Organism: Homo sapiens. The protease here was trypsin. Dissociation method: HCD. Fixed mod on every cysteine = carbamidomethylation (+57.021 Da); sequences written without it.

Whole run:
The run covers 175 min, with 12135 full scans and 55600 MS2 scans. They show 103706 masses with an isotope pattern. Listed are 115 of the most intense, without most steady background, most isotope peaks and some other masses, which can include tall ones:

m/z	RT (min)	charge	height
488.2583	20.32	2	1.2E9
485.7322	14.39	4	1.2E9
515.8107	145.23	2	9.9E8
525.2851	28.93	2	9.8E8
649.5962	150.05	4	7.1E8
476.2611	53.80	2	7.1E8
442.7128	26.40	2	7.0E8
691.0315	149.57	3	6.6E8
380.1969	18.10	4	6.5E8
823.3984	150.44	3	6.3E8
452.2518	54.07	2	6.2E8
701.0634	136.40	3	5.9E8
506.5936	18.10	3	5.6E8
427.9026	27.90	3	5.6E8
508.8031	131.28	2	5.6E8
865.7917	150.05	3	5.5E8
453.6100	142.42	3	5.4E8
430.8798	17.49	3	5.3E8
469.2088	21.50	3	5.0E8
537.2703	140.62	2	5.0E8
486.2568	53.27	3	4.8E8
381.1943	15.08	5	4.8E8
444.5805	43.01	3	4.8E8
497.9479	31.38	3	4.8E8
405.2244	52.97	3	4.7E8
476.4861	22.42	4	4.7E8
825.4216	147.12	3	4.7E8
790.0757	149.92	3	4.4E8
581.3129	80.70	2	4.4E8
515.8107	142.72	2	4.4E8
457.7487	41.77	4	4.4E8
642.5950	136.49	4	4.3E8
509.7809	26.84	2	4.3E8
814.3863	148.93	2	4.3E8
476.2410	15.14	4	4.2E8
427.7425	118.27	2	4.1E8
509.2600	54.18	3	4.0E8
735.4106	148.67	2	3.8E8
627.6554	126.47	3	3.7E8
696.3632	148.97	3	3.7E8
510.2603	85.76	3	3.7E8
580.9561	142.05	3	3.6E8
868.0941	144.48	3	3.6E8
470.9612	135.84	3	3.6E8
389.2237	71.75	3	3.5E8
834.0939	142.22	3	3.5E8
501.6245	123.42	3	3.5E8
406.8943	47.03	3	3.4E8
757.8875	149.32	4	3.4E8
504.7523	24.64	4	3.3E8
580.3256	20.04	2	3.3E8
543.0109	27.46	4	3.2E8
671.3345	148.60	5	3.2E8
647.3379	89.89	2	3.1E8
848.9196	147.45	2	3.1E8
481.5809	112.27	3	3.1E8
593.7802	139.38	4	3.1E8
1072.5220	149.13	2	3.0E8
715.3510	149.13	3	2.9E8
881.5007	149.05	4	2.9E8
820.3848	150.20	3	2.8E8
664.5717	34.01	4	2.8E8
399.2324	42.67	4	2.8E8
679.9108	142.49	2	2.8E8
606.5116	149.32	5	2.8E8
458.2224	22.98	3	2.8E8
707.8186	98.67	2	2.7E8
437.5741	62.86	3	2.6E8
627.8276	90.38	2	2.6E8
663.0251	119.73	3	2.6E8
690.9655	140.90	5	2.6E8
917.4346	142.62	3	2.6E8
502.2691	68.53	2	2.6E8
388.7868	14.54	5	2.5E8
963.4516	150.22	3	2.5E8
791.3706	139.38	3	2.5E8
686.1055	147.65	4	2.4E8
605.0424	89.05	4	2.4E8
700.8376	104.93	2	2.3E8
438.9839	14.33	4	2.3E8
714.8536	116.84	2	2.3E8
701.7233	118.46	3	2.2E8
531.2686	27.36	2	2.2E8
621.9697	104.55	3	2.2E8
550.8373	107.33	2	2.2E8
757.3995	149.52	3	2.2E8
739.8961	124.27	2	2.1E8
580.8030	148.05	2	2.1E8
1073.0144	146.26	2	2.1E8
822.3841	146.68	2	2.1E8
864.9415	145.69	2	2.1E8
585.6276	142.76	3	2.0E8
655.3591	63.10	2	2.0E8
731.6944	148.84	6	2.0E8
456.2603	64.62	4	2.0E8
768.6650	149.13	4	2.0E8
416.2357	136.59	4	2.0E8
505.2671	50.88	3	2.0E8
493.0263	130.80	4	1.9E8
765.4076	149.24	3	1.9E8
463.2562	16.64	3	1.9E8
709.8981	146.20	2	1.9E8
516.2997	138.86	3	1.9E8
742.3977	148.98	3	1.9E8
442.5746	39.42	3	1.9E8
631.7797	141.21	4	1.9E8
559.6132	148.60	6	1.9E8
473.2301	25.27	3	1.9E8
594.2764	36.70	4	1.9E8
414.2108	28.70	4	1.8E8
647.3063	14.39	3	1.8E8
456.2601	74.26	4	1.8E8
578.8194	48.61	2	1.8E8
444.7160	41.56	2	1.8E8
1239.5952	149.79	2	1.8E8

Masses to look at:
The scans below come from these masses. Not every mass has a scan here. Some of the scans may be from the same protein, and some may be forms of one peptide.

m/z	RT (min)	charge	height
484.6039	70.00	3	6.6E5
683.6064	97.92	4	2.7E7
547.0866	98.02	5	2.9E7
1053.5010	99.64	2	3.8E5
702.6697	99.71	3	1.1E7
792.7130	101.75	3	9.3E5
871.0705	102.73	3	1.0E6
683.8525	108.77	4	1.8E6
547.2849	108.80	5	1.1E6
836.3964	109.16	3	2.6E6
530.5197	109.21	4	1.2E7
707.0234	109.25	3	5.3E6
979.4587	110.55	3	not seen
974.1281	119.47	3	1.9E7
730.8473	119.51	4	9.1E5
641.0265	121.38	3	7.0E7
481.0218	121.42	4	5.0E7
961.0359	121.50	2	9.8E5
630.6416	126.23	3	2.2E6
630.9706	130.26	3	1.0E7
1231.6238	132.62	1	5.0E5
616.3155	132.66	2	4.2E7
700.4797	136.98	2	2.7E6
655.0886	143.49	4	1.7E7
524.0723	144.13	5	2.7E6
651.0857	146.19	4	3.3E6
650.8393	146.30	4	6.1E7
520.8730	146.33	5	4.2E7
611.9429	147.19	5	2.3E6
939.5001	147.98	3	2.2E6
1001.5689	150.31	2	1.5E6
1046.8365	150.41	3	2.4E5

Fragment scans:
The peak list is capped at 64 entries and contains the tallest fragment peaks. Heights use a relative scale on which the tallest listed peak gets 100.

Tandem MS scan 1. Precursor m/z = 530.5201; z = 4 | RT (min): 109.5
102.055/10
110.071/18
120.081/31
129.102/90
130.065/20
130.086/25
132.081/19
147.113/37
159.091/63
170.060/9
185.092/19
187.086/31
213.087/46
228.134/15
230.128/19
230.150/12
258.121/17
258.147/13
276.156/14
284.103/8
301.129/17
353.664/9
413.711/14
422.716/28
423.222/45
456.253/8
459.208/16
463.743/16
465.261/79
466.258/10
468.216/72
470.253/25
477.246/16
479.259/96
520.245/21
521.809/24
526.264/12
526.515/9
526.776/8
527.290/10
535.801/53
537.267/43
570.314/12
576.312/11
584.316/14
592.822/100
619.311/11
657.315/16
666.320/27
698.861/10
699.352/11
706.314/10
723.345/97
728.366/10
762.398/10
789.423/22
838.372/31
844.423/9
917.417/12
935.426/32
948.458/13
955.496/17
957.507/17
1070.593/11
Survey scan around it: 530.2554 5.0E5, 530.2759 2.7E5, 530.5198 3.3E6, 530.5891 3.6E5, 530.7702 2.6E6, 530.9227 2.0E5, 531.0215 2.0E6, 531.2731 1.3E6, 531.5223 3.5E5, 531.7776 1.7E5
Interpreted peaks: 147.113 y_1 +K, 276.156 y_2 +E, 423.222 y_3 +F, 537.267 y_4 +N, 723.345 y_5 +W, 838.372 y_6 +D, 935.426 y_7 +P, 468.216 y_7++, 230.150 b_2 +TK, 844.423 b_7, 422.716 b_7++, 957.507 b_8 +I, 479.259 b_8++, 1070.593 b_9 +I, 535.801 b_9++, 592.822 b_10++ +N, 698.861 b_12++ +PD, 129.102 y_1-H2O, 130.086 y_1-NH3, 258.147 y_2-H2O, 520.245 y_4-NH3, 706.314 y_5-NH3, 353.664 y_5-NH3++, 917.417 y_7-H2O, 459.208 y_7-H2O++, 413.711 b_7-H2O++, 470.253 b_8-H2O++, 527.290 b_9-NH3++, 526.264 precursor-NH3++++, 185.092 internal PD-CO, 213.087 internal PD, 228.134 internal IN, 301.129 internal WN, 102.055 E immonium, 120.081 F immonium, 159.091 W immonium, 526.515 precursor-NH3++++ isotope
Likeliest peptide: TKENRQSIINPDWNFEK
Posterior probability: 99%
Protein: Vesicle-fusing ATPase (NSF, P46459)

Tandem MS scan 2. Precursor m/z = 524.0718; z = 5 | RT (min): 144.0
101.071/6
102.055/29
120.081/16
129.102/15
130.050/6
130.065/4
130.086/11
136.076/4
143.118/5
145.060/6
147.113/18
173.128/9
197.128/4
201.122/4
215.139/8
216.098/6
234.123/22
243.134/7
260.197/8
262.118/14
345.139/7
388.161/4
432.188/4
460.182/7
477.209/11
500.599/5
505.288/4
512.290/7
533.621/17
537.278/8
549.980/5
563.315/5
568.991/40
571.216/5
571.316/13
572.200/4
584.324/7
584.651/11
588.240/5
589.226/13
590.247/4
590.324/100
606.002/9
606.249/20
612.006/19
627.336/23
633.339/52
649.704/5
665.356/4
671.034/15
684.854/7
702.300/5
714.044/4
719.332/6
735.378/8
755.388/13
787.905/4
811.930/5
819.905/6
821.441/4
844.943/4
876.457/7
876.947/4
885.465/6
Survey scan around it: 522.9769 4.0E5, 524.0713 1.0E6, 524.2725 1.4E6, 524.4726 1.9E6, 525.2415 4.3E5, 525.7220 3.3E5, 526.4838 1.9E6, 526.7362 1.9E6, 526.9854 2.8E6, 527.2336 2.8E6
Interpreted peaks: 147.113 y_1 +K, 260.197 y_2 +I, 885.465 y_7, 537.278 y_9++ +ST, 500.599 y_13+++, 533.621 y_14+++ +V, 571.316 y_15+++ +L, 590.324 y_16+++ +G, 633.339 y_17+++ +E, 671.034 y_18+++ +L, 714.044 y_19+++ +E, 262.118 b_2 +NF, 477.209 b_5 +SGA, 606.249 b_6 +E, 719.332 b_7 +L, 129.102 y_1-H2O, 130.086 y_1-NH3, 388.161 b_4-H2O, 460.182 b_5-NH3, 588.240 b_6-H2O, 589.226 b_6-NH3, 702.300 b_7-NH3, 234.123 a_2, 145.060 internal SG, 215.139 internal EL-CO, 216.098 internal QS, 243.134 internal EL, 345.139 internal SGAE, 101.071 Q immonium, 102.055 E immonium, 120.081 F immonium
Likeliest peptide: NFSGAELEGLVRAAQSTAM[+15.9949]NRHIK
Posterior probability: 99%
Protein: Vesicle-fusing ATPase (NSF, P46459)

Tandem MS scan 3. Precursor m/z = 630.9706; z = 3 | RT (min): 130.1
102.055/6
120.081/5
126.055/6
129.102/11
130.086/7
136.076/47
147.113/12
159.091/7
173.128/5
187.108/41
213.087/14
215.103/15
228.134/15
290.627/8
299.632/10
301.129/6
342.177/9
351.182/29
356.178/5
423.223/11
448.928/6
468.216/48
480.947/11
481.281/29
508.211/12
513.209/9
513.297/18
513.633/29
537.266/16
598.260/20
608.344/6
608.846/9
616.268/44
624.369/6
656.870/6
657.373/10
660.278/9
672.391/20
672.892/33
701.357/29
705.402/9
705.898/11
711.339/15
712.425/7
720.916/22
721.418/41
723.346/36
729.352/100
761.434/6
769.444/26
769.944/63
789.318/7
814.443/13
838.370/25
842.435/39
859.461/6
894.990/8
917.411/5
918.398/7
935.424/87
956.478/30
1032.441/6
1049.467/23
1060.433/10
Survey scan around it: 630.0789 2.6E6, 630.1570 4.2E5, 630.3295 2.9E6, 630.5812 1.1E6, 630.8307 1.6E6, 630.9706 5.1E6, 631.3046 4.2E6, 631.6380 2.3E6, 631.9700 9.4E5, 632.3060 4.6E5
Compared with scan 1, the neutral mass is about 228.16 Da lighter. Shared peaks include scan 1's y_1, y_3, y_4, y_5, y_6, y_7 and y_7++. Shifted by that mass: scan 1's b_7 to 616.268 (b_5 here), b_8 to 729.352 (b_6 here), b_9 to 842.435 (b_7 here).
Interpreted peaks: 147.113 y_1 +K, 423.223 y_3 +FE, 537.266 y_4 +N, 723.346 y_5 +W, 838.370 y_6 +D, 935.424 y_7 +P, 468.216 y_7++, 1049.467 y_8 +N, 616.268 b_5, 729.352 b_6 +I, 842.435 b_7 +I, 956.478 b_8 +N, 129.102 y_1-H2O, 130.086 y_1-NH3, 917.411 y_7-H2O, 918.398 y_7-NH3, 1032.441 y_8-NH3, 598.260 b_5-H2O, 299.632 b_5-H2O++, 711.339 b_6-H2O, 356.178 b_6-H2O++, 102.055 a_1, 701.357 a_6, 814.443 a_7, 213.087 internal PD, 228.134 internal IN, 301.129 internal WN, 513.209 internal NPDW, 660.278 internal PDWNF, 789.318 internal PDWNFE, 120.081 F immonium, 159.091 W immonium
Likeliest peptide: EN[+0.9840]RQSIINPDWNFEK
Posterior probability: 70%
Also possible: ENRQ[+0.9840]SIINPDWNFEK 20%
These differ only in where the modification sits.
Protein: Vesicle-fusing ATPase (NSF, P46459)

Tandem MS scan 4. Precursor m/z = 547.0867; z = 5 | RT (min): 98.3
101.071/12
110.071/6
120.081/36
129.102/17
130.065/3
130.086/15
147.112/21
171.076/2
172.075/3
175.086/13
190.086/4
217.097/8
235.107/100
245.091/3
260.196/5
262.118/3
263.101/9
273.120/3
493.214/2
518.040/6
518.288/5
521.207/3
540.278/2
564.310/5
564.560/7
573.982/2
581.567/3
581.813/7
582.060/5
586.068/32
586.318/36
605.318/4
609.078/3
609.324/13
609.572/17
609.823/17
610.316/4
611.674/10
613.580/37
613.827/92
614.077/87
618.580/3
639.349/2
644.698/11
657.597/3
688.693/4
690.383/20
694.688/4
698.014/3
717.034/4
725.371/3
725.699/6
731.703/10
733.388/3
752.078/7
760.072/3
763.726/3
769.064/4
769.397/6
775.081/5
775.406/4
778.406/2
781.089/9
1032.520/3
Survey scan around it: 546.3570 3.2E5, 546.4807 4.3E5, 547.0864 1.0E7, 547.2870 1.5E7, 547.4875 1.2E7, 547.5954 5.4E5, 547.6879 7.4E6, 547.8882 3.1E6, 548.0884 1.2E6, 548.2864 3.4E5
Interpreted peaks: 147.112 y_1 +K, 260.196 y_2 +L, 573.982 y_14+++, 611.674 y_15+++ +I, 644.698 y_16+++ +V, 690.383 y_17+++ +H, 752.078 y_19+++ +GQ, 781.089 y_20+++ +S, 263.101 b_2 +DF, 129.102 y_1-H2O, 130.086 y_1-NH3, 245.091 b_2-H2O, 235.107 a_2, 273.120 internal QSG, 101.071 Q immonium, 110.071 H immonium, 120.081 F immonium
Likeliest peptide: DFQSGQHVIVRTSPNHRYTFTLK
Posterior probability: 90%
Protein: Vesicle-fusing ATPase (NSF, P46459)

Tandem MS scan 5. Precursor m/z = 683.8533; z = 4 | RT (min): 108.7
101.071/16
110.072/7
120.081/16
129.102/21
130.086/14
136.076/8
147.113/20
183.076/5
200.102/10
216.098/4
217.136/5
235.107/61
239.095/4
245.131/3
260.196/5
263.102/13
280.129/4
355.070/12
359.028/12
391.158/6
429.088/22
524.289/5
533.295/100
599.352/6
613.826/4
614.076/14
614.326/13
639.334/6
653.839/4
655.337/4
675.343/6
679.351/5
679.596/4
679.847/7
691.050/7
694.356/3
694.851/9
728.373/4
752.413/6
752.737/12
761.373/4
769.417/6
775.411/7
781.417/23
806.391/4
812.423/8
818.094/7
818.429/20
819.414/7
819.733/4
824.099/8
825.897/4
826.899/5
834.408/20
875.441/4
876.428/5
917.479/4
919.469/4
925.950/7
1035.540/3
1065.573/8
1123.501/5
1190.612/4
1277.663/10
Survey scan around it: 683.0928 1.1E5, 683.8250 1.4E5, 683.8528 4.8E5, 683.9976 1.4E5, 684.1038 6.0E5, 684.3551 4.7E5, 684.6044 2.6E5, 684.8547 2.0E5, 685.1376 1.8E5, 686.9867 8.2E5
Compared with scan 4, this peptide measures about 0.99 Da heavier. Recurring here: that scan's b_2, y_1 and y_2. Moved by the same mass, divided by the ion's charge: scan 4's y_19+++ to 752.413, y_20+++ to 781.417.
Interpreted peaks: 147.113 y_1 +K, 260.196 y_2 +L, 1065.573 y_8, 533.295 y_8++, 1277.663 y_10 +PN[+0.9840], 639.334 y_10++, 752.413 y_19+++, 781.417 y_20+++ +S, 824.099 y_21+++ +Q, 263.102 b_2 +DF, 391.158 b_3 +Q, 728.373 b_13++, 834.408 b_15++ +PN[+0.9840], 129.102 y_1-H2O, 130.086 y_1-NH3, 524.289 y_8-H2O++, 825.897 b_15-NH3++, 235.107 a_2, 679.351 precursor-H2O++++, 679.596 precursor-NH3++++, 216.098 internal QS, 101.071 Q immonium, 110.072 H immonium, 120.081 F immonium, 136.076 Y immonium, 679.847 precursor-NH3++++ isotope
Likeliest peptide: DFQSGQHVIVRTSPN[+0.9840]HRYTFTLK
Posterior probability: 90%
Protein: Vesicle-fusing ATPase (NSF, P46459)

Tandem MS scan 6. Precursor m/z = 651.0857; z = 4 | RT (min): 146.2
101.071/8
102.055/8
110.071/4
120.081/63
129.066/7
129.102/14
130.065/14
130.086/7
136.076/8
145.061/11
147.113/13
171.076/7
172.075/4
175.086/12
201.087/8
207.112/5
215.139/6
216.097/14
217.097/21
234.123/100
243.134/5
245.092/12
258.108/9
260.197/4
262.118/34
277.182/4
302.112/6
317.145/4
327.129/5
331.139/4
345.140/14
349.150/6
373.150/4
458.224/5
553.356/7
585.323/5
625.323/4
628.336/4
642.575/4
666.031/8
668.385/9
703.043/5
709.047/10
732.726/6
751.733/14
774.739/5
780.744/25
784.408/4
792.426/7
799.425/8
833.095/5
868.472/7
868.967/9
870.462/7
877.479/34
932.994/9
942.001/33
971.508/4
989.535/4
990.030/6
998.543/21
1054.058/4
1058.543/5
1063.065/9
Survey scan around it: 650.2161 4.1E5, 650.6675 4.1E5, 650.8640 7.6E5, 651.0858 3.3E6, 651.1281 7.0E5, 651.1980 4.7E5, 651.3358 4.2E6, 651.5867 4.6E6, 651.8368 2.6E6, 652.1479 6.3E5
Compared with scan 2, this peptide measures about 15.01 Da lighter. Shared peaks include that scan's b_2, y_1 and y_2. Shifted by that mass, divided by the ion's charge: that scan's y_7 to 870.462, y_16+++ to 585.323, y_17+++ to 628.336, y_18+++ to 666.031, y_19+++ to 709.047.
Interpreted peaks: 147.113 y_1 +K, 260.197 y_2 +I, 553.356 y_4 +RH, 277.182 y_4++, 668.385 y_5 +N[+0.9840], 799.425 y_6 +M, 870.462 y_7 +A, 971.508 y_8 +T, 1058.543 y_9 +S, 792.426 y_14++, 877.479 y_16++ +GL, 585.323 y_16+++, 942.001 y_17++ +E, 628.336 y_17+++, 998.543 y_18++ +L, 666.031 y_18+++, 1063.065 y_19++ +E, 709.047 y_19+++, 732.726 y_20+++ +A, 751.733 y_21+++ +G, 780.744 y_22+++ +S, 262.118 b_2 +NF, 349.150 b_3 +S, 129.102 y_1-H2O, 130.086 y_1-NH3, 868.472 y_16-H2O++, 868.967 y_16-NH3++, 932.994 y_17-H2O++, 989.535 y_18-H2O++, 990.030 y_18-NH3++, 1054.058 y_19-H2O++, 245.092 b_2-NH3, 331.139 b_3-H2O, 234.123 a_2, 129.066 internal GA, 145.061 internal SG, 201.087 internal AE, 215.139 internal EL-CO, 216.097 internal QS, 243.134 internal EL, 258.108 internal GAE, 317.145 internal QST, 345.140 internal SGAE, 101.071 Q immonium, 102.055 E immonium, 110.071 H immonium, 120.081 F immonium
Likeliest peptide: NFSGAELEGLVRAAQSTAMN[+0.9840]RHIK
Posterior probability: 95%
Protein: Vesicle-fusing ATPase (NSF, P46459)

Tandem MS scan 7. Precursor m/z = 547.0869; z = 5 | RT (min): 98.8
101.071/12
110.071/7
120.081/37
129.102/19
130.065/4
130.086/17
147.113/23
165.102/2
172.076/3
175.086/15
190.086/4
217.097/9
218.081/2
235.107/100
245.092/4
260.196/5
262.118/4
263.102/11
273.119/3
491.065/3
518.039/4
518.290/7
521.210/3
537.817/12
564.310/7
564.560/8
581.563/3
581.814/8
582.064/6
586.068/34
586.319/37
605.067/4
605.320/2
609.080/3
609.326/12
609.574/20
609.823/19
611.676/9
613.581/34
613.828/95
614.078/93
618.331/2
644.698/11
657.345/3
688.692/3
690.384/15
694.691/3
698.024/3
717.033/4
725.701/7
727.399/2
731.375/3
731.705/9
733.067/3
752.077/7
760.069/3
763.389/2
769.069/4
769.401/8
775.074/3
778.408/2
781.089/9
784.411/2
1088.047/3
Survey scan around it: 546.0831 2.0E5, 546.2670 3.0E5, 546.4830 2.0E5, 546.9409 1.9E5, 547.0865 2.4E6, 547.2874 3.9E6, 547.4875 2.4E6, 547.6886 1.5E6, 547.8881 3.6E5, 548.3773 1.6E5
Same precursor as scan 4. Recurring here: scan 4's b_2, y_1, y_2, y_15+++, y_16+++, y_17+++, y_19+++ and y_20+++.
Interpreted peaks: 147.113 y_1 +K, 260.196 y_2 +L, 611.676 y_15+++, 644.698 y_16+++ +V, 690.384 y_17+++ +H, 733.067 y_18+++ +Q, 752.077 y_19+++ +G, 781.089 y_20+++ +S, 263.102 b_2 +DF, 129.102 y_1-H2O, 130.086 y_1-NH3, 245.092 b_2-H2O, 235.107 a_2, 273.119 internal QSG, 101.071 Q immonium, 110.071 H immonium, 120.081 F immonium
Likeliest peptide: DFQSGQHVIVRTSPNHRYTFTLK
Posterior probability: 90%
Protein: Vesicle-fusing ATPase (NSF, P46459)

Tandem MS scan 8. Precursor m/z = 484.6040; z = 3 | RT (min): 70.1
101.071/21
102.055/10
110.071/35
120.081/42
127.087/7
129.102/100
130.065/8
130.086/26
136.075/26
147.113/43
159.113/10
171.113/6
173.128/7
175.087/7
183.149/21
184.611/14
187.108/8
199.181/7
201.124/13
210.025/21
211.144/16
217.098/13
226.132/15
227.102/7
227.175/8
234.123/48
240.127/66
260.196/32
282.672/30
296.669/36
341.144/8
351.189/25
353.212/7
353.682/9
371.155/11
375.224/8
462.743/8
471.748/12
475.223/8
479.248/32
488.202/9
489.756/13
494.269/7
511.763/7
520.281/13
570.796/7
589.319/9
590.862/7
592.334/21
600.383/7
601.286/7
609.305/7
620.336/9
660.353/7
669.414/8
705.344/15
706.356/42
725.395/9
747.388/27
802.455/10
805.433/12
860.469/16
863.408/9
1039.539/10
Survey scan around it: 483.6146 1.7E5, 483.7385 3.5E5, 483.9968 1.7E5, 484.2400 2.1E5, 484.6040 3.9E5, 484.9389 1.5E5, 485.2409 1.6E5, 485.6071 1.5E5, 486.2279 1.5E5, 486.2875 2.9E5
Interpreted peaks: 147.113 y_1 +K, 260.196 y_2 +I, 375.224 y_3 +D, 589.319 y_5 +DV, 660.353 y_6 +A, 747.388 y_7 +S, 860.469 y_8 +L, 351.189 b_3 +RGH, 479.248 b_4 +Q, 240.127 b_4++, 592.334 b_5 +L, 296.669 b_5++, 353.212 b_6++ +L, 489.756 b_9++ +SAD, 129.102 y_1-H2O, 130.086 y_1-NH3, 101.071 Q immonium, 110.071 H immonium
Likeliest peptide: RGHQLLSADVDIK
Posterior probability: 99%
Protein: Vesicle-fusing ATPase (NSF, P46459)

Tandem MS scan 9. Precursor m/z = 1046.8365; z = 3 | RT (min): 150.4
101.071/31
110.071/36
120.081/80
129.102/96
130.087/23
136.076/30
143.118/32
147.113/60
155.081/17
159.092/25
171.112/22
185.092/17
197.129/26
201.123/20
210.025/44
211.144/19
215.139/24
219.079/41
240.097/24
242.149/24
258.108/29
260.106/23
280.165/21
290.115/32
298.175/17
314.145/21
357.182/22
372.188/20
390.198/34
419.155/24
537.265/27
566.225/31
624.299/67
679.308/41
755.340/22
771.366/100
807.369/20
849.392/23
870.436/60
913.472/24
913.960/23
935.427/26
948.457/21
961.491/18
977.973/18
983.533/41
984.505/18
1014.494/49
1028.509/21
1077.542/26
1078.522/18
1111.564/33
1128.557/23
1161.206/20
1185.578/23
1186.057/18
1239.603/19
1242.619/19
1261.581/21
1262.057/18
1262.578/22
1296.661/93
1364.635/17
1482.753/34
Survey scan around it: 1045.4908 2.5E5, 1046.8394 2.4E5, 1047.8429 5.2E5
Interpreted peaks: 147.113 y_1 +K, 390.198 y_3 +NE, 537.265 y_4 +F, 624.299 y_5 +S, 771.366 y_6 +F, 870.436 y_7 +V, 1111.564 y_9 +QL, 1296.661 y_11 +GQ, 1482.753 y_13 +SV, 219.079 b_2 +M[+15.9949]A, 290.115 b_3 +A, 419.155 b_4 +E, 566.225 b_5 +F, 679.308 b_6 +I, 807.369 b_7 +Q, 935.427 b_8 +Q, 129.102 y_1-H2O, 130.087 y_1-NH3, 372.188 y_3-H2O, 155.081 b_2-CH4SO, 242.149 internal IQ, 314.145 internal NQA, 101.071 Q immonium, 120.081 F immonium
Likeliest peptide: M[+15.9949]AAEFIQQFNNQAFSVGQQLVFSFNEK
Posterior probability: 99%
Protein: Vesicle-fusing ATPase (NSF, P46459)

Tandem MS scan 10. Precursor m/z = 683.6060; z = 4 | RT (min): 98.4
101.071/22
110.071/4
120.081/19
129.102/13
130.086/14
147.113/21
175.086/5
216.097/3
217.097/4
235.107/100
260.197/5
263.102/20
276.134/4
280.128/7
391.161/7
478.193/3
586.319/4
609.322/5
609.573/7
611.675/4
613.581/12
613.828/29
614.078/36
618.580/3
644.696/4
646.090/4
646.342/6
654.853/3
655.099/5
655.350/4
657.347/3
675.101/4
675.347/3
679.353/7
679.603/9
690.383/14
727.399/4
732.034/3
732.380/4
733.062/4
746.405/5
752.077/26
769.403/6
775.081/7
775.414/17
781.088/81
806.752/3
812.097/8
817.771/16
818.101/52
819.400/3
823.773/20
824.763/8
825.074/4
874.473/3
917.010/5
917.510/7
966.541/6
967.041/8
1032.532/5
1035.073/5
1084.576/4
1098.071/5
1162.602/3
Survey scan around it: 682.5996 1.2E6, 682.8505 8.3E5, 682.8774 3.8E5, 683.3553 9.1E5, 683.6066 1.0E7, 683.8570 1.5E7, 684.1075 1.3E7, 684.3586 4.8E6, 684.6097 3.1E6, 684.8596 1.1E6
The same neutral mass as scan 4, at another charge and at about the same time. The peaks in common include scan 4's b_2, y_1, y_2, y_15+++, y_16+++, y_17+++, y_19+++ and y_20+++.
Interpreted peaks: 147.113 y_1 +K, 260.197 y_2 +L, 917.010 y_15++, 611.675 y_15+++, 966.541 y_16++ +V, 644.696 y_16+++, 1035.073 y_17++ +H, 690.383 y_17+++, 752.077 y_19+++ +GQ, 781.088 y_20+++ +S, 823.773 y_21+++ +Q, 654.853 y_22++++ +F, 263.102 b_2 +DF, 391.161 b_3 +Q, 478.193 b_4 +S, 129.102 y_1-H2O, 130.086 y_1-NH3, 1162.602 y_9-NH3, 235.107 a_2, 679.353 precursor-NH3++++, 216.097 internal QS, 276.134 internal FQ, 101.071 Q immonium, 110.071 H immonium, 120.081 F immonium, 655.099 y_22++++ isotope, 655.350 y_22++++ 2nd isotope, 679.603 precursor-NH3++++ isotope, 917.510 y_15++ isotope, 967.041 y_16++ isotope
Likeliest peptide: DFQSGQHVIVRTSPNHRYTFTLK
Posterior probability: 90%
Protein: Vesicle-fusing ATPase (NSF, P46459)

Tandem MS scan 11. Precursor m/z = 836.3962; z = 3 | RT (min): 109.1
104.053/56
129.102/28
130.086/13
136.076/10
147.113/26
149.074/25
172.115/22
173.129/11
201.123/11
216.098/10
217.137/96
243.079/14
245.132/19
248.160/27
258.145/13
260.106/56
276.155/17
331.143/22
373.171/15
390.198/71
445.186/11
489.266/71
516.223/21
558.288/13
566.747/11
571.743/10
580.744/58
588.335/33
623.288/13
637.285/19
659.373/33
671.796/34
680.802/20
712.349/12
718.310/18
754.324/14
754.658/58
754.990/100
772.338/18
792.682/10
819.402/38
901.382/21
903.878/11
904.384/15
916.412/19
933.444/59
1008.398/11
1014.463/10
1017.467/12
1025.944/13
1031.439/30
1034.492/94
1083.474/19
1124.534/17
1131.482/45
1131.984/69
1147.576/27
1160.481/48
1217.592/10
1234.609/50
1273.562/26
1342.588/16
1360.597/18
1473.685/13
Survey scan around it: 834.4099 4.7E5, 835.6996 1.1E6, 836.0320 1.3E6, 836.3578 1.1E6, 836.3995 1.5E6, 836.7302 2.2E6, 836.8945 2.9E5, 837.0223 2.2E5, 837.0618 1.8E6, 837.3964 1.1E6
Interpreted peaks: 147.113 y_1 +K, 276.155 y_2 +E, 390.198 y_3 +N, 489.266 y_4 +V, 588.335 y_5 +V, 659.373 y_6 +A, 819.402 y_7 +C, 933.444 y_8 +N, 1034.492 y_9 +T, 1147.576 y_10 +L, 1234.609 y_11 +S, 1124.534 y_20++, 260.106 b_2 +MQ, 331.143 b_3 +A, 718.310 b_6 +ARC, 916.412 b_8 +PT, 1031.439 b_9 +D, 516.223 b_9++, 1160.481 b_10 +E, 580.744 b_10++, 1273.562 b_11 +L, 637.285 b_11++, 1360.597 b_12 +S, 680.802 b_12++, 1473.685 b_13 +L, 129.102 y_1-H2O, 130.086 y_1-NH3, 258.145 y_2-H2O, 373.171 y_3-NH3, 1017.467 y_9-NH3, 1217.592 y_11-NH3, 243.079 b_2-NH3, 571.743 b_10-H2O++, 1342.588 b_12-H2O, 671.796 b_12-H2O++, 173.129 internal LS-CO, 201.123 internal LS, 216.098 internal TN, 445.186 internal NCAV, 104.053 M immonium
Likeliest peptide: MQAARCPTDELSLTNCAVVNEK
Posterior probability: 99%
Protein: Vesicle-fusing ATPase (NSF, P46459)

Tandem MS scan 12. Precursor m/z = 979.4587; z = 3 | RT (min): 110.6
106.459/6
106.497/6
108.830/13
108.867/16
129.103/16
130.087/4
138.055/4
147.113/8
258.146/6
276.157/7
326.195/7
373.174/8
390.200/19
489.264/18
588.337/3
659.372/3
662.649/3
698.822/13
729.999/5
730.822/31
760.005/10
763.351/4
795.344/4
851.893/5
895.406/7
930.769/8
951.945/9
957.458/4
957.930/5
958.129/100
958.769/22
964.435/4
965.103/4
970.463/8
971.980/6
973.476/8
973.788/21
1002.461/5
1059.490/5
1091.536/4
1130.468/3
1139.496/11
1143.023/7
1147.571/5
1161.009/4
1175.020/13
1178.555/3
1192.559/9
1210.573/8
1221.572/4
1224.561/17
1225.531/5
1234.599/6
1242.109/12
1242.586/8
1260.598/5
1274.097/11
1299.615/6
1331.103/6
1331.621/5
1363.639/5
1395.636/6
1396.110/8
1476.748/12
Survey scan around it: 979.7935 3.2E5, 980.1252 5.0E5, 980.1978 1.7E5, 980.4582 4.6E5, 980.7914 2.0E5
Against scan 11, the neutral mass is about 429.19 Da heavier. The peaks in common include scan 11's y_1, y_2, y_3, y_4, y_5, y_6, y_10 and y_11. Shifted by that mass, divided by the ion's charge: scan 11's b_9++ to 730.822 (b_13++ here), b_10++ to 795.344 (b_14++ here), b_11++ to 851.893 (b_15++ here), b_12++ to 895.406 (b_16++ here).
Interpreted peaks: 147.113 y_1 +K, 276.157 y_2 +E, 390.200 y_3 +N, 489.264 y_4 +V, 588.337 y_5 +V, 659.372 y_6 +A, 1147.571 y_10, 1234.599 y_11 +S, 1476.748 y_13 +EL, 730.822 b_13++, 795.344 b_14++ +E, 851.893 b_15++ +L, 895.406 b_16++ +S, 951.945 b_17++ +L, 1002.461 b_18++ +T, 1059.490 b_19++ +N, 1139.496 b_20++ +C, 1175.020 b_21++ +A, 1224.561 b_22++ +V, 1274.097 b_23++ +V, 1331.103 b_24++ +N, 1395.636 b_25++ +E, 129.103 y_1-H2O, 130.087 y_1-NH3, 258.146 y_2-H2O, 373.174 y_3-NH3, 970.463 b_9-NH3, 1130.468 b_10-NH3, 958.129 precursor-CH4SO+++, 973.476 precursor-H2O+++, 973.788 precursor-NH3+++
Likeliest peptide: [+42.0106]-AGRSM[+15.9949]QAARCPTDELSLTNCAVVNEK
Posterior probability: 99%
Protein: Vesicle-fusing ATPase (NSF, P46459)

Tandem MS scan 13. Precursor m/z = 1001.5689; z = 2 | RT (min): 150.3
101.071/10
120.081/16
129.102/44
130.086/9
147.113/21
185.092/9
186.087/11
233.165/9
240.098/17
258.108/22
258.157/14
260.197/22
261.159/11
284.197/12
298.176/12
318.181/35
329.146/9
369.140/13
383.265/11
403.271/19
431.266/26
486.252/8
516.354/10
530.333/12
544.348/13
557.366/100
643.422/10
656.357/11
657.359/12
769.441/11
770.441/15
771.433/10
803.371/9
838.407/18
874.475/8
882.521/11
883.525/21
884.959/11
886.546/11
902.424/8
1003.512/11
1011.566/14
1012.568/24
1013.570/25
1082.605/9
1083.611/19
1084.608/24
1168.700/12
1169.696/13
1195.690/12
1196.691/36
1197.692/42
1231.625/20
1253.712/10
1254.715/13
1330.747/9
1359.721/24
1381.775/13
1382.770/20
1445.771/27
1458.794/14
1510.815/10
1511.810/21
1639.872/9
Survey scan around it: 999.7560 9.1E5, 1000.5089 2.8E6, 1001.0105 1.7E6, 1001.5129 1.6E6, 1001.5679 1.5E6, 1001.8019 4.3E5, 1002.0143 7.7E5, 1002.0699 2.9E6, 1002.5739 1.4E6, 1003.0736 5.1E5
Interpreted peaks: 147.113 y_1 +K, 260.197 y_2 +L, 557.366 y_5 +PSI, 874.475 y_8 +AMD, 1003.512 y_9 +E, 1231.625 y_11 +DI, 1359.721 y_12 +K, 1458.794 y_13 +V, 261.159 b_2 +LF, 318.181 b_3 +G, 431.266 b_4 +L, 544.348 b_5 +L, 643.422 b_6 +V, 886.546 b_8 +KD, 1330.747 b_12, 1445.771 b_13 +D, 129.102 y_1-H2O, 130.086 y_1-NH3, 657.359 b_12-NH3++, 233.165 a_2, 403.271 a_4, 516.354 a_5, 284.197 internal GLL, 298.176 internal PSI, 383.265 internal GLLV, 120.081 F immonium
Likeliest peptide: LFGLLVKDIEAMDPSILK
Posterior probability: 99%
Protein: Vesicle-fusing ATPase (NSF, P46459)

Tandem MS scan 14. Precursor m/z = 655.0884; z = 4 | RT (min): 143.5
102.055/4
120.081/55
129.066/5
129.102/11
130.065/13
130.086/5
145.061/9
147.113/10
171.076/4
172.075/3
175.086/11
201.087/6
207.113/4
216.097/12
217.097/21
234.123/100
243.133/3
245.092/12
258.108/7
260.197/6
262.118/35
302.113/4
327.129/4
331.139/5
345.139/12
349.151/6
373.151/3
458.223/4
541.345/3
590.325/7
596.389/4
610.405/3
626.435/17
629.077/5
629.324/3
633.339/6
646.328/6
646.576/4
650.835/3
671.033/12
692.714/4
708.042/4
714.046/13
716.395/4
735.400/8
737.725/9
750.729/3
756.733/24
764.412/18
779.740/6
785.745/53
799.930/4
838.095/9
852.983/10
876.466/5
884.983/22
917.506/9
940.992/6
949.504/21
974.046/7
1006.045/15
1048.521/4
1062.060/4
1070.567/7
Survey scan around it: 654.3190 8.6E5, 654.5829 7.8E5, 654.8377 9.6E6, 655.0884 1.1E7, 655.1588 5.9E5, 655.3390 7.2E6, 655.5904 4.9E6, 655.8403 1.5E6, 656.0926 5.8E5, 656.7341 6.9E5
Interpreted peaks: 147.113 y_1 +K, 260.197 y_2 +I, 799.930 y_14++, 884.983 y_16++ +GL, 590.325 y_16+++, 949.504 y_17++ +E, 633.339 y_17+++, 1006.045 y_18++ +L, 671.033 y_18+++, 1070.567 y_19++ +E, 714.046 y_19+++, 737.725 y_20+++ +A, 756.733 y_21+++ +G, 785.745 y_22+++ +S, 262.118 b_2 +NF, 349.151 b_3 +S, 129.102 y_1-H2O, 130.086 y_1-NH3, 852.983 y_16-CH4SO++, 876.466 y_16-NH3++, 917.506 y_17-CH4SO++, 940.992 y_17-NH3++, 974.046 y_18-CH4SO++, 1062.060 y_19-NH3++, 245.092 b_2-NH3, 331.139 b_3-H2O, 234.123 a_2, 129.066 internal GA, 145.061 internal SG, 201.087 internal AE, 216.097 internal QS, 243.133 internal EL, 258.108 internal GAE, 345.139 internal SGAE, 102.055 E immonium, 120.081 F immonium
Likeliest peptide: NFSGAELEGLVRAAQSTAM[+15.9949]NRHIK selected as M+1
Posterior probability: 90%
Protein: Vesicle-fusing ATPase (NSF, P46459)

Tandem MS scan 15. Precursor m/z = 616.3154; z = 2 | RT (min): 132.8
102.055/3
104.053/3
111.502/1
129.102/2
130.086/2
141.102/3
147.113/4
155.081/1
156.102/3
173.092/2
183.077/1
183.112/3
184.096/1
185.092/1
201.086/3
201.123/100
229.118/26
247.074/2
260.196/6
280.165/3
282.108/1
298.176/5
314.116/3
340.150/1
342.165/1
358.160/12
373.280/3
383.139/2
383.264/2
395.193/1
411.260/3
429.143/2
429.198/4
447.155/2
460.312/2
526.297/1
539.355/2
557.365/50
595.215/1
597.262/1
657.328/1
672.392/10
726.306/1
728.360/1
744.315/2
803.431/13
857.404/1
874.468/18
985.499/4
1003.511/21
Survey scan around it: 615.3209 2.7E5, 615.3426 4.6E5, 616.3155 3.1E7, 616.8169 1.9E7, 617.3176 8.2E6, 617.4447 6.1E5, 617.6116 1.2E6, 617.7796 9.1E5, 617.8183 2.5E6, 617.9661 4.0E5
Compared with scan 13, the neutral mass is about 770.51 Da lighter. Shared peaks include scan 13's y_1, y_2, y_5, y_8 and y_9.
Interpreted peaks: 147.113 y_1 +K, 260.196 y_2 +L, 373.280 y_3 +I, 460.312 y_4 +S, 557.365 y_5 +P, 672.392 y_6 +D, 803.431 y_7 +M, 874.468 y_8 +A, 1003.511 y_9 +E, 229.118 b_2 +DI, 358.160 b_3 +E, 429.198 b_4 +A, 129.102 y_1-H2O, 130.086 y_1-NH3, 539.355 y_5-H2O, 985.499 y_9-H2O, 340.150 b_3-H2O, 201.123 a_2, 173.092 internal EA-CO, 183.077 internal EA-H2O, 185.092 internal PS, 201.086 internal EA, 247.074 internal MD, 280.165 internal PSI-H2O, 298.176 internal PSI, 411.260 internal PSIL, 447.155 internal EAMD, 102.055 E immonium, 104.053 M immonium
Likeliest peptide: DIEAMDPSILK
Posterior probability: 99%
Protein: Vesicle-fusing ATPase (NSF, P46459)

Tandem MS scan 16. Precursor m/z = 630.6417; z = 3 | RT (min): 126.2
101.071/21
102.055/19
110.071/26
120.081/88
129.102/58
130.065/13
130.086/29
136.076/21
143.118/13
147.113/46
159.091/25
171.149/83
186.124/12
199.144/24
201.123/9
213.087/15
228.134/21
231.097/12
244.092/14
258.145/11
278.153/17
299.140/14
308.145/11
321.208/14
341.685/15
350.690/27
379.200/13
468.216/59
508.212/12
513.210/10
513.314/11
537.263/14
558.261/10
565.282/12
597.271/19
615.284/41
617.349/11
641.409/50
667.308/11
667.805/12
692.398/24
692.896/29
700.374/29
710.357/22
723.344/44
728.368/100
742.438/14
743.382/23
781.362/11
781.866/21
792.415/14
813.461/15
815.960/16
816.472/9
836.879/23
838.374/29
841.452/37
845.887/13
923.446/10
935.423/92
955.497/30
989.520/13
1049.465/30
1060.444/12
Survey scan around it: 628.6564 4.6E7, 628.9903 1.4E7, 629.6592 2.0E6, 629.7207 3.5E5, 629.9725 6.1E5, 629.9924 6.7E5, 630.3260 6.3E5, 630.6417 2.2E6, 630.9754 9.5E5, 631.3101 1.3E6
Against scan 1, this peptide measures about 229.15 Da lighter. Recurring here: scan 1's y_1, y_4, y_5, y_6, y_7 and y_7++. Moved by the same mass, divided by the ion's charge: scan 1's b_7 to 615.284 (b_5 here), b_7++ to 308.145 (b_5++ here), b_8 to 728.368 (b_6 here), b_9 to 841.452 (b_7 here).
Interpreted peaks: 147.113 y_1 +K, 537.263 y_4 +NFE, 723.344 y_5 +W, 838.374 y_6 +D, 935.423 y_7 +P, 468.216 y_7++, 1049.465 y_8 +N, 244.092 b_2 +EN, 615.284 b_5 +RQS, 308.145 b_5++, 728.368 b_6 +I, 841.452 b_7 +I, 955.497 b_8 +N, 129.102 y_1-H2O, 130.086 y_1-NH3, 258.145 y_2-H2O, 597.271 b_5-H2O, 299.140 b_5-H2O++, 710.357 b_6-H2O, 102.055 a_1, 700.374 a_6, 813.461 a_7, 201.123 internal SI, 213.087 internal PD, 228.134 internal IN, 513.210 internal NPDW, 101.071 Q immonium, 120.081 F immonium, 159.091 W immonium
Likeliest peptide: ENRQSIINPDWNFEK
Posterior probability: 99%
Protein: Vesicle-fusing ATPase (NSF, P46459)

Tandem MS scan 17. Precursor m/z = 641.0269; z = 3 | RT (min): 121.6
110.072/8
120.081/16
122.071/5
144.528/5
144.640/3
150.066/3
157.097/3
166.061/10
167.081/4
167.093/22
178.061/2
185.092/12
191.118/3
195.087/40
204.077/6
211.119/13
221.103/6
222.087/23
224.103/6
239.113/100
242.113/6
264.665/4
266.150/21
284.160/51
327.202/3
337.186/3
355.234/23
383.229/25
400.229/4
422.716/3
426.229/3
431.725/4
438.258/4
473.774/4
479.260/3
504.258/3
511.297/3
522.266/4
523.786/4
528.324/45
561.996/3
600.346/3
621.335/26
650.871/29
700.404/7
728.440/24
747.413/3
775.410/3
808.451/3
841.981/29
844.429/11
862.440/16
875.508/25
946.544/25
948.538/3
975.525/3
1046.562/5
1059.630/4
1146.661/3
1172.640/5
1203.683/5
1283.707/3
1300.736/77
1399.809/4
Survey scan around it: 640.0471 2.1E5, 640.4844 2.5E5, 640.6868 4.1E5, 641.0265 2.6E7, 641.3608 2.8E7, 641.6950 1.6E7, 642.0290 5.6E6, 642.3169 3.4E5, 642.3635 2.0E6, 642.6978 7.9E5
Interpreted peaks: 528.324 y_4, 264.665 y_4++, 728.440 y_6 +SL, 875.508 y_7 +F, 438.258 y_7++, 946.544 y_8 +A, 473.774 y_8++, 1059.630 y_9 +I, 1146.661 y_10 +S, 1203.683 y_11 +G, 1300.736 y_12 +P, 650.871 y_12++, 1399.809 y_13 +V, 700.404 y_13++, 841.981 y_16++ +PSV, 239.113 b_2 +TH, 522.266 b_5 +PSV, 621.335 b_6 +V, 775.410 b_8 +PG, 862.440 b_9 +S, 431.725 b_9++, 975.525 b_10 +I, 1046.562 b_11 +A, 523.786 b_11++, 511.297 y_4-NH3, 1283.707 y_12-NH3, 221.103 b_2-H2O, 504.258 b_5-H2O, 844.429 b_9-H2O, 422.716 b_9-H2O++, 479.260 b_10-H2O++, 211.119 a_2, 747.413 a_8, 157.097 internal PS-CO, 167.081 internal PS-H2O, 185.092 internal PS, 224.103 internal PGS-H2O, 242.113 internal PGS, 266.150 internal PSV-H2O, 284.160 internal PSV, 383.229 internal PSVV, 110.072 H immonium, 120.081 F immonium
Likeliest peptide: THPSVVPGSIAFSLPQRK
Posterior probability: 99%
Protein: Vesicle-fusing ATPase (NSF, P46459)

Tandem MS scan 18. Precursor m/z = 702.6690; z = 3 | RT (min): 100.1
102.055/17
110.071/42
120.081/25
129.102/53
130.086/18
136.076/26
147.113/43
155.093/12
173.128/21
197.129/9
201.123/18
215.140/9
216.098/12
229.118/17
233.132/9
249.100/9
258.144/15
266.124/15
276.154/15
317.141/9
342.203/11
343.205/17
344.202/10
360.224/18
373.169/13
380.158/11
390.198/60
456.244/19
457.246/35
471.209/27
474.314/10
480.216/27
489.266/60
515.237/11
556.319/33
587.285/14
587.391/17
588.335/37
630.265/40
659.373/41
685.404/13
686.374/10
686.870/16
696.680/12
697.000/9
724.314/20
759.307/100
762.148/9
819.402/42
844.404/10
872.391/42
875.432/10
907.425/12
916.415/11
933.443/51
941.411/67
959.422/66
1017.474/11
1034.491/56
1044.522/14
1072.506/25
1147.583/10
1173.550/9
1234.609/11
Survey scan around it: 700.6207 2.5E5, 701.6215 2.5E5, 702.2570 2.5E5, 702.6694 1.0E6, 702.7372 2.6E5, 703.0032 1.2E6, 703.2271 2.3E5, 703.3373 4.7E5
Against scan 11, the neutral mass is about 401.18 Da lighter. Recurring here: that scan's y_4, y_5, y_6, y_7, y_8, y_9, y_10 and y_11. Shifted by that mass, divided by the ion's charge: that scan's b_8 to 515.237 (b_4 here), b_9 to 630.265 (b_5 here), b_10 to 759.307 (b_6 here), b_10++ to 380.158 (b_6++ here), b_11 to 872.391 (b_7 here).
Interpreted peaks: 147.113 y_1 +K, 276.154 y_2 +E, 390.198 y_3 +N, 489.266 y_4 +V, 588.335 y_5 +V, 659.373 y_6 +A, 819.402 y_7 +C, 933.443 y_8 +N, 1034.491 y_9 +T, 1147.583 y_10 +L, 1234.609 y_11 +S, 317.141 b_2 +RC, 515.237 b_4 +PT, 630.265 b_5 +D, 759.307 b_6 +E, 380.158 b_6++, 872.391 b_7 +L, 959.422 b_8 +S, 480.216 b_8++, 1072.506 b_9 +L, 1173.550 b_10 +T, 587.285 b_10++, 724.314 b_12++ +NC, 129.102 y_1-H2O, 130.086 y_1-NH3, 258.144 y_2-H2O, 373.169 y_3-NH3, 916.415 y_8-NH3, 1017.474 y_9-NH3, 941.411 b_8-H2O, 471.209 b_8-H2O++, 697.000 precursor-NH3+++, 173.128 internal LS-CO, 197.129 internal LT-H2O, 201.123 internal LS, 215.140 internal LT, 216.098 internal TN, 102.055 E immonium
Likeliest peptide: RCPTDELSLTNCAVVNEK
Posterior probability: 99%
Protein: Vesicle-fusing ATPase (NSF, P46459)

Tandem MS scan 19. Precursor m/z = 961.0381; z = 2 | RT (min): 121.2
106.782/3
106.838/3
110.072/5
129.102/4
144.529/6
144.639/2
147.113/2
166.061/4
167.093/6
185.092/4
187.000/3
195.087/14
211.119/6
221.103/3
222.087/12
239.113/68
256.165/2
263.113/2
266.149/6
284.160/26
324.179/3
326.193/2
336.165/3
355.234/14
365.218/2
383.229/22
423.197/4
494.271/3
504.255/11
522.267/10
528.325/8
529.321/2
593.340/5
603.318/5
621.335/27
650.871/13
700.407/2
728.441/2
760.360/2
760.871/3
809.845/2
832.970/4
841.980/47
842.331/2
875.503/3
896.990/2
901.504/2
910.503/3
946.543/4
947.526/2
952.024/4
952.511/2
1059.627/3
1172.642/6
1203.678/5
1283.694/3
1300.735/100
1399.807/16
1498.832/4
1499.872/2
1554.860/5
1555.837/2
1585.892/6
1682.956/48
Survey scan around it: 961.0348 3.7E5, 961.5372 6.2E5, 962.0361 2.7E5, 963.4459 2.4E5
The same neutral mass as scan 17, in a different charge state and at about the same time. Recurring here: scan 17's y_8, y_9, y_11, y_12, y_12++, y_13, y_13++ and y_16++.
Interpreted peaks: 147.113 y_1 +K, 528.325 y_4 +PQR, 728.441 y_6 +SL, 875.503 y_7 +F, 946.543 y_8 +A, 1059.627 y_9 +I, 1203.678 y_11 +GS, 1300.735 y_12 +P, 650.871 y_12++, 1399.807 y_13 +V, 700.407 y_13++, 1585.892 y_15 +SV, 1682.956 y_16 +P, 841.980 y_16++, 910.503 y_17++ +H, 239.113 b_2 +TH, 336.165 b_3 +P, 423.197 b_4 +S, 522.267 b_5 +V, 621.335 b_6 +V, 129.102 y_1-H2O, 593.340 y_11-H2O++, 832.970 y_16-H2O++, 901.504 y_17-H2O++, 221.103 b_2-H2O, 504.255 b_5-H2O, 603.318 b_6-H2O, 211.119 a_2, 494.271 a_5, 952.024 precursor-H2O++, 952.511 precursor-NH3++, 185.092 internal PS, 266.149 internal PSV-H2O, 284.160 internal PSV, 383.229 internal PSVV, 110.072 H immonium
Likeliest peptide: THPSVVPGSIAFSLPQRK
Posterior probability: 99%
Protein: Vesicle-fusing ATPase (NSF, P46459)

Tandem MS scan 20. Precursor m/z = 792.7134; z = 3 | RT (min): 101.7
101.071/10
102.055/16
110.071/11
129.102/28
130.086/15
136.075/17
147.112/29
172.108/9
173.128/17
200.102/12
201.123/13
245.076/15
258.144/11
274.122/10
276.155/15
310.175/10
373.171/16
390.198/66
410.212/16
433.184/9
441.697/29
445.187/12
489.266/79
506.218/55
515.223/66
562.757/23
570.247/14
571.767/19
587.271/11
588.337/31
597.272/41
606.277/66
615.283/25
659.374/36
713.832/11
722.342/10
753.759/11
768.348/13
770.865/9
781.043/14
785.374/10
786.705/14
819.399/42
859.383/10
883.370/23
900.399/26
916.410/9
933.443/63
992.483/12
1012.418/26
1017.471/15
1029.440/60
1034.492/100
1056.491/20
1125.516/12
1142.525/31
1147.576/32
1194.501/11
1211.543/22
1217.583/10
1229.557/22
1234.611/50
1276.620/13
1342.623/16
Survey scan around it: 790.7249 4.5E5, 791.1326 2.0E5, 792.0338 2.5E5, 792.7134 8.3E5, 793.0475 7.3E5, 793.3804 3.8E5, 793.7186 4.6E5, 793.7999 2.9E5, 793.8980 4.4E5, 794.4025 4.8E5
Compared with scan 11, this peptide measures about 131.05 Da lighter. The peaks in common include scan 11's y_4, y_5, y_6, y_7, y_8, y_9, y_10 and y_11. Moved by the same mass, divided by the ion's charge: scan 11's b_6 to 587.271 (b_5 here), b_8 to 785.374 (b_7 here), b_9 to 900.399 (b_8 here), b_10 to 1029.440 (b_9 here), b_10++ to 515.223 (b_9++ here).
Interpreted peaks: 147.112 y_1 +K, 276.155 y_2 +E, 390.198 y_3 +N, 489.266 y_4 +V, 588.337 y_5 +V, 659.374 y_6 +A, 819.399 y_7 +C, 933.443 y_8 +N, 1034.492 y_9 +T, 1147.576 y_10 +L, 1234.611 y_11 +S, 200.102 b_2 +QA, 587.271 b_5 +ARC, 785.374 b_7 +PT, 900.399 b_8 +D, 1029.440 b_9 +E, 515.223 b_9++, 1142.525 b_10 +L, 571.767 b_10++, 1229.557 b_11 +S, 615.283 b_11++, 722.342 b_13++ +LT, 859.383 b_15++ +NC, 129.102 y_1-H2O, 130.086 y_1-NH3, 258.144 y_2-H2O, 373.171 y_3-NH3, 916.410 y_8-NH3, 1017.471 y_9-NH3, 1217.583 y_11-NH3, 570.247 b_5-NH3, 768.348 b_7-NH3, 883.370 b_8-NH3, 441.697 b_8-H2O++, 1012.418 b_9-NH3, 506.218 b_9-H2O++, 562.757 b_10-H2O++, 1211.543 b_11-H2O, 606.277 b_11-H2O++, 713.832 b_13-NH3++, 101.071 a_1, 172.108 a_2, 786.705 precursor-H2O+++, 173.128 internal LS-CO, 201.123 internal LS, 245.076 internal DE, 445.187 internal NCAV, 102.055 E immonium
Likeliest peptide: QAARCPTDELSLTNCAVVNEK
Posterior probability: 99%
Protein: Vesicle-fusing ATPase (NSF, P46459)

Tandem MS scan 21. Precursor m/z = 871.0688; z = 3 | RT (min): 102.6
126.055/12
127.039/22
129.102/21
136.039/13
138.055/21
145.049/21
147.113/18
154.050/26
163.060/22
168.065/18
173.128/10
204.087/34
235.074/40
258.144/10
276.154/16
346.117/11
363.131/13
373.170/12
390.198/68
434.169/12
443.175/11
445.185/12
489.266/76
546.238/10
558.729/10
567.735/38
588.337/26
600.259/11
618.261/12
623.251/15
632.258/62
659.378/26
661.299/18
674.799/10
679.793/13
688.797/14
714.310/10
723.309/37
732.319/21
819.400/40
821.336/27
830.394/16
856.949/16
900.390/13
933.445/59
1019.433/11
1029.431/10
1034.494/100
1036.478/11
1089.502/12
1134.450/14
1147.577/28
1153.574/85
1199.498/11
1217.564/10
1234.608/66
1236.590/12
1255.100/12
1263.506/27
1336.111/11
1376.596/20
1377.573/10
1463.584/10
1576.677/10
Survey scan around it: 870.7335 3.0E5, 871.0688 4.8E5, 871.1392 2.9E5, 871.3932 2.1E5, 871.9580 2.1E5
Interpreted peaks: 147.113 y_1 +K, 276.154 y_2 +E, 390.198 y_3 +N, 489.266 y_4 +V, 588.337 y_5 +V, 659.378 y_6 +A, 819.400 y_7 +C, 933.445 y_8 +N, 1034.494 y_9 +T, 1147.577 y_10 +L, 1234.608 y_11 +S, 235.074 b_2 +SM[+15.9949], 363.131 b_3 +Q, 434.169 b_4 +A, 661.299 b_6 +AR, 821.336 b_7 +C, 1019.433 b_9 +PT, 1134.450 b_10 +D, 567.735 b_10++, 1263.506 b_11 +E, 632.258 b_11++, 1376.596 b_12 +L, 688.797 b_12++, 732.319 b_13++ +S, 129.102 y_1-H2O, 258.144 y_2-H2O, 373.170 y_3-NH3, 900.390 b_8-H2O, 558.729 b_10-H2O++, 623.251 b_11-H2O++, 679.793 b_12-H2O++, 723.309 b_13-H2O++, 346.117 internal NCA, 443.175 internal PTDE, 445.185 internal NCAV
Likeliest peptide: SM[+15.9949]QAARCPTDELSLTNCAVVNEK selected as M+1
Posterior probability: 99%
Protein: Vesicle-fusing ATPase (NSF, P46459)

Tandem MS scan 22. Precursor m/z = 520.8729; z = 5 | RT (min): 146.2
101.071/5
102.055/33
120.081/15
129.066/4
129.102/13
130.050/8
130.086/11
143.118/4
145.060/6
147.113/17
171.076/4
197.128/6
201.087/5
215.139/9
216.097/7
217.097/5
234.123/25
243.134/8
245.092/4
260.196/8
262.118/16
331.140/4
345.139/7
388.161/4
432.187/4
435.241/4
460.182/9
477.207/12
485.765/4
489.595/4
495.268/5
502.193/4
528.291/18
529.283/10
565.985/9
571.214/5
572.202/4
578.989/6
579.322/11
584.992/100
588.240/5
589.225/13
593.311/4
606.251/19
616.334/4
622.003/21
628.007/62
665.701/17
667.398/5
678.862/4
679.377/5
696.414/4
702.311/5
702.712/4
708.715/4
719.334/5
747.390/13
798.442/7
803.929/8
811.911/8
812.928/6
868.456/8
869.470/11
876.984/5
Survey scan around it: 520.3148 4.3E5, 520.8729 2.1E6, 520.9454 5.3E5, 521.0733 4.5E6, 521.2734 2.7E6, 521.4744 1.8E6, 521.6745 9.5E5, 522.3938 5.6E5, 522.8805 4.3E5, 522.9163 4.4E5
Against scan 6, the neutral mass is about 0.99 Da lighter. The peaks in common include scan 6's b_2, y_1 and y_2. Shifted by that mass, divided by the ion's charge: scan 6's y_5 to 667.398, y_6 to 798.442, y_7 to 869.470, y_16++ to 876.984, y_16+++ to 584.992.
Interpreted peaks: 147.113 y_1 +K, 260.196 y_2 +I, 667.398 y_5 +NRH, 798.442 y_6 +M, 869.470 y_7 +A, 435.241 y_7++, 485.765 y_8++ +T, 529.283 y_9++ +S, 593.311 y_10++ +Q, 495.268 y_13+++ +RAA, 528.291 y_14+++ +V, 565.985 y_15+++ +L, 876.984 y_16++ +G, 584.992 y_16+++, 628.007 y_17+++ +E, 665.701 y_18+++ +L, 708.715 y_19+++ +E, 262.118 b_2 +NF, 477.207 b_5 +SGA, 606.251 b_6 +E, 719.334 b_7 +L, 129.102 y_1-H2O, 130.086 y_1-NH3, 245.092 b_2-NH3, 331.140 b_3-H2O, 388.161 b_4-H2O, 460.182 b_5-NH3, 588.240 b_6-H2O, 589.225 b_6-NH3, 702.311 b_7-NH3, 234.123 a_2, 129.066 internal GA, 145.060 internal SG, 201.087 internal AE, 215.139 internal EL-CO, 216.097 internal QS, 243.134 internal EL, 345.139 internal SGAE, 101.071 Q immonium, 102.055 E immonium, 120.081 F immonium
Likeliest peptide: NFSGAELEGLVRAAQSTAMNRHIK
Posterior probability: 99%
Protein: Vesicle-fusing ATPase (NSF, P46459)

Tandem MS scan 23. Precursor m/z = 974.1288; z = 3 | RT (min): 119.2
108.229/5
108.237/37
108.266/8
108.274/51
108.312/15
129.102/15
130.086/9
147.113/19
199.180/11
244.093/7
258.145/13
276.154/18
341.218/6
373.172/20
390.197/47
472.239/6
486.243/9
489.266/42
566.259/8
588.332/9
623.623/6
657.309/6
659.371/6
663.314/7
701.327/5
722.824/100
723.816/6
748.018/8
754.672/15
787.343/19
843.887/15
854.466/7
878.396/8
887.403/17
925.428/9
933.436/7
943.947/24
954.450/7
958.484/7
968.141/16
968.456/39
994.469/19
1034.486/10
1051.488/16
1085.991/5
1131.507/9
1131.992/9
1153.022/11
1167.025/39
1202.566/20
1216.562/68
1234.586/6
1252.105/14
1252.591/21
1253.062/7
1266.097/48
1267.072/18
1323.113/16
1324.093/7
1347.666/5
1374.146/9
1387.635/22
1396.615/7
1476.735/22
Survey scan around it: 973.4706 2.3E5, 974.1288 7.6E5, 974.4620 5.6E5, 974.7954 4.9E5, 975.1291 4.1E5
Relative to scan 12, this peptide measures about 15.99 Da lighter. Shared peaks include that scan's y_1, y_2, y_3, y_4, y_5, y_6 and y_13. Moved by the same mass, divided by the ion's charge: that scan's b_13++ to 722.824, b_14++ to 787.343, b_15++ to 843.887, b_16++ to 887.403, b_17++ to 943.947.
Interpreted peaks: 147.113 y_1 +K, 276.154 y_2 +E, 390.197 y_3 +N, 489.266 y_4 +V, 588.332 y_5 +V, 659.371 y_6 +A, 933.436 y_8 +NC, 1034.486 y_9 +T, 1476.735 y_13, 486.243 b_9++, 1131.507 b_10 +C, 566.259 b_10++, 722.824 b_13++ +PTD, 787.343 b_14++ +E, 843.887 b_15++ +L, 887.403 b_16++ +S, 943.947 b_17++ +L, 994.469 b_18++ +T, 1051.488 b_19++ +N, 1167.025 b_21++ +CA, 1216.562 b_22++ +V, 1266.097 b_23++ +V, 1323.113 b_24++ +N, 1387.635 b_25++ +E, 129.102 y_1-H2O, 130.086 y_1-NH3, 258.145 y_2-H2O, 373.172 y_3-NH3, 472.239 y_4-NH3, 954.450 b_9-NH3, 878.396 b_16-H2O++, 968.456 precursor-NH3+++, 244.093 internal NE
Likeliest peptide: [+42.0106]-AGRSMQAARCPTDELSLTNCAVVNEK
Posterior probability: 99%
Protein: Vesicle-fusing ATPase (NSF, P46459)

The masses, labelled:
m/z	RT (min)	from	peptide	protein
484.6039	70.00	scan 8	RGHQLLSADVDIK	NSF
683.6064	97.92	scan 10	DFQSGQHVIVRTSPNHRYTFTLK	NSF
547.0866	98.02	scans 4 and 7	DFQSGQHVIVRTSPNHRYTFTLK	NSF
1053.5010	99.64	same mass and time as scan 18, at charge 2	RCPTDELSLTNCAVVNEK	NSF
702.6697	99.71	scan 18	RCPTDELSLTNCAVVNEK	NSF
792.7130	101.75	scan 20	QAARCPTDELSLTNCAVVNEK	NSF
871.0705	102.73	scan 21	SM[+15.9949]QAARCPTDELSLTNCAVVNEK selected as M+1	NSF
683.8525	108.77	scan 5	DFQSGQHVIVRTSPN[+0.9840]HRYTFTLK	NSF
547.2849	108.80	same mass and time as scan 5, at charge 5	DFQSGQHVIVRTSPN[+0.9840]HRYTFTLK	NSF
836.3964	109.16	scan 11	MQAARCPTDELSLTNCAVVNEK	NSF
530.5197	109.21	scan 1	TKENRQSIINPDWNFEK	NSF
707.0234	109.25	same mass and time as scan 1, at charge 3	TKENRQSIINPDWNFEK	NSF
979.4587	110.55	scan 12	[+42.0106]-AGRSM[+15.9949]QAARCPTDELSLTNCAVVNEK	NSF
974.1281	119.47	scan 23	[+42.0106]-AGRSMQAARCPTDELSLTNCAVVNEK	NSF
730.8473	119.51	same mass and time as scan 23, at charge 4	[+42.0106]-AGRSMQAARCPTDELSLTNCAVVNEK	NSF
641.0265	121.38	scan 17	THPSVVPGSIAFSLPQRK	NSF
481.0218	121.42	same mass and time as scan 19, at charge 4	THPSVVPGSIAFSLPQRK	NSF
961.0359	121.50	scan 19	THPSVVPGSIAFSLPQRK	NSF
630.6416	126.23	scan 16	ENRQSIINPDWNFEK	NSF
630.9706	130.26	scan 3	EN[+0.9840]RQSIINPDWNFEK (site uncertain)	NSF
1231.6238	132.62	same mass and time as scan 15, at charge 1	DIEAMDPSILK	NSF
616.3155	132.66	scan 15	DIEAMDPSILK	NSF
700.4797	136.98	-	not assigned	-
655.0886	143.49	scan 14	NFSGAELEGLVRAAQSTAM[+15.9949]NRHIK selected as M+1	NSF
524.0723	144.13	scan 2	NFSGAELEGLVRAAQSTAM[+15.9949]NRHIK	NSF
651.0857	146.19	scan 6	NFSGAELEGLVRAAQSTAMN[+0.9840]RHIK	NSF
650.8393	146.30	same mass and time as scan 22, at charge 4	NFSGAELEGLVRAAQSTAMNRHIK	NSF
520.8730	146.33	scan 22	NFSGAELEGLVRAAQSTAMNRHIK	NSF
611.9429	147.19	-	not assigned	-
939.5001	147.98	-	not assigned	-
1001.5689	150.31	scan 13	LFGLLVKDIEAMDPSILK	NSF
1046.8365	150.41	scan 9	M[+15.9949]AAEFIQQFNNQAFSVGQQLVFSFNEK	NSF

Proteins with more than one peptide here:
- Scans 1, 2, 3, 4, 5, 6, 7, 8, 9, 10, 11, 12, 13, 14, 15, 16, 17, 18, 19, 20, 21, 22 and 23: 14 peptides of Vesicle-fusing ATPase (NSF, P46459). These scans cover residues 2-68, 117-161, 201-217, 415-427 and 435-458 of its 744 residues.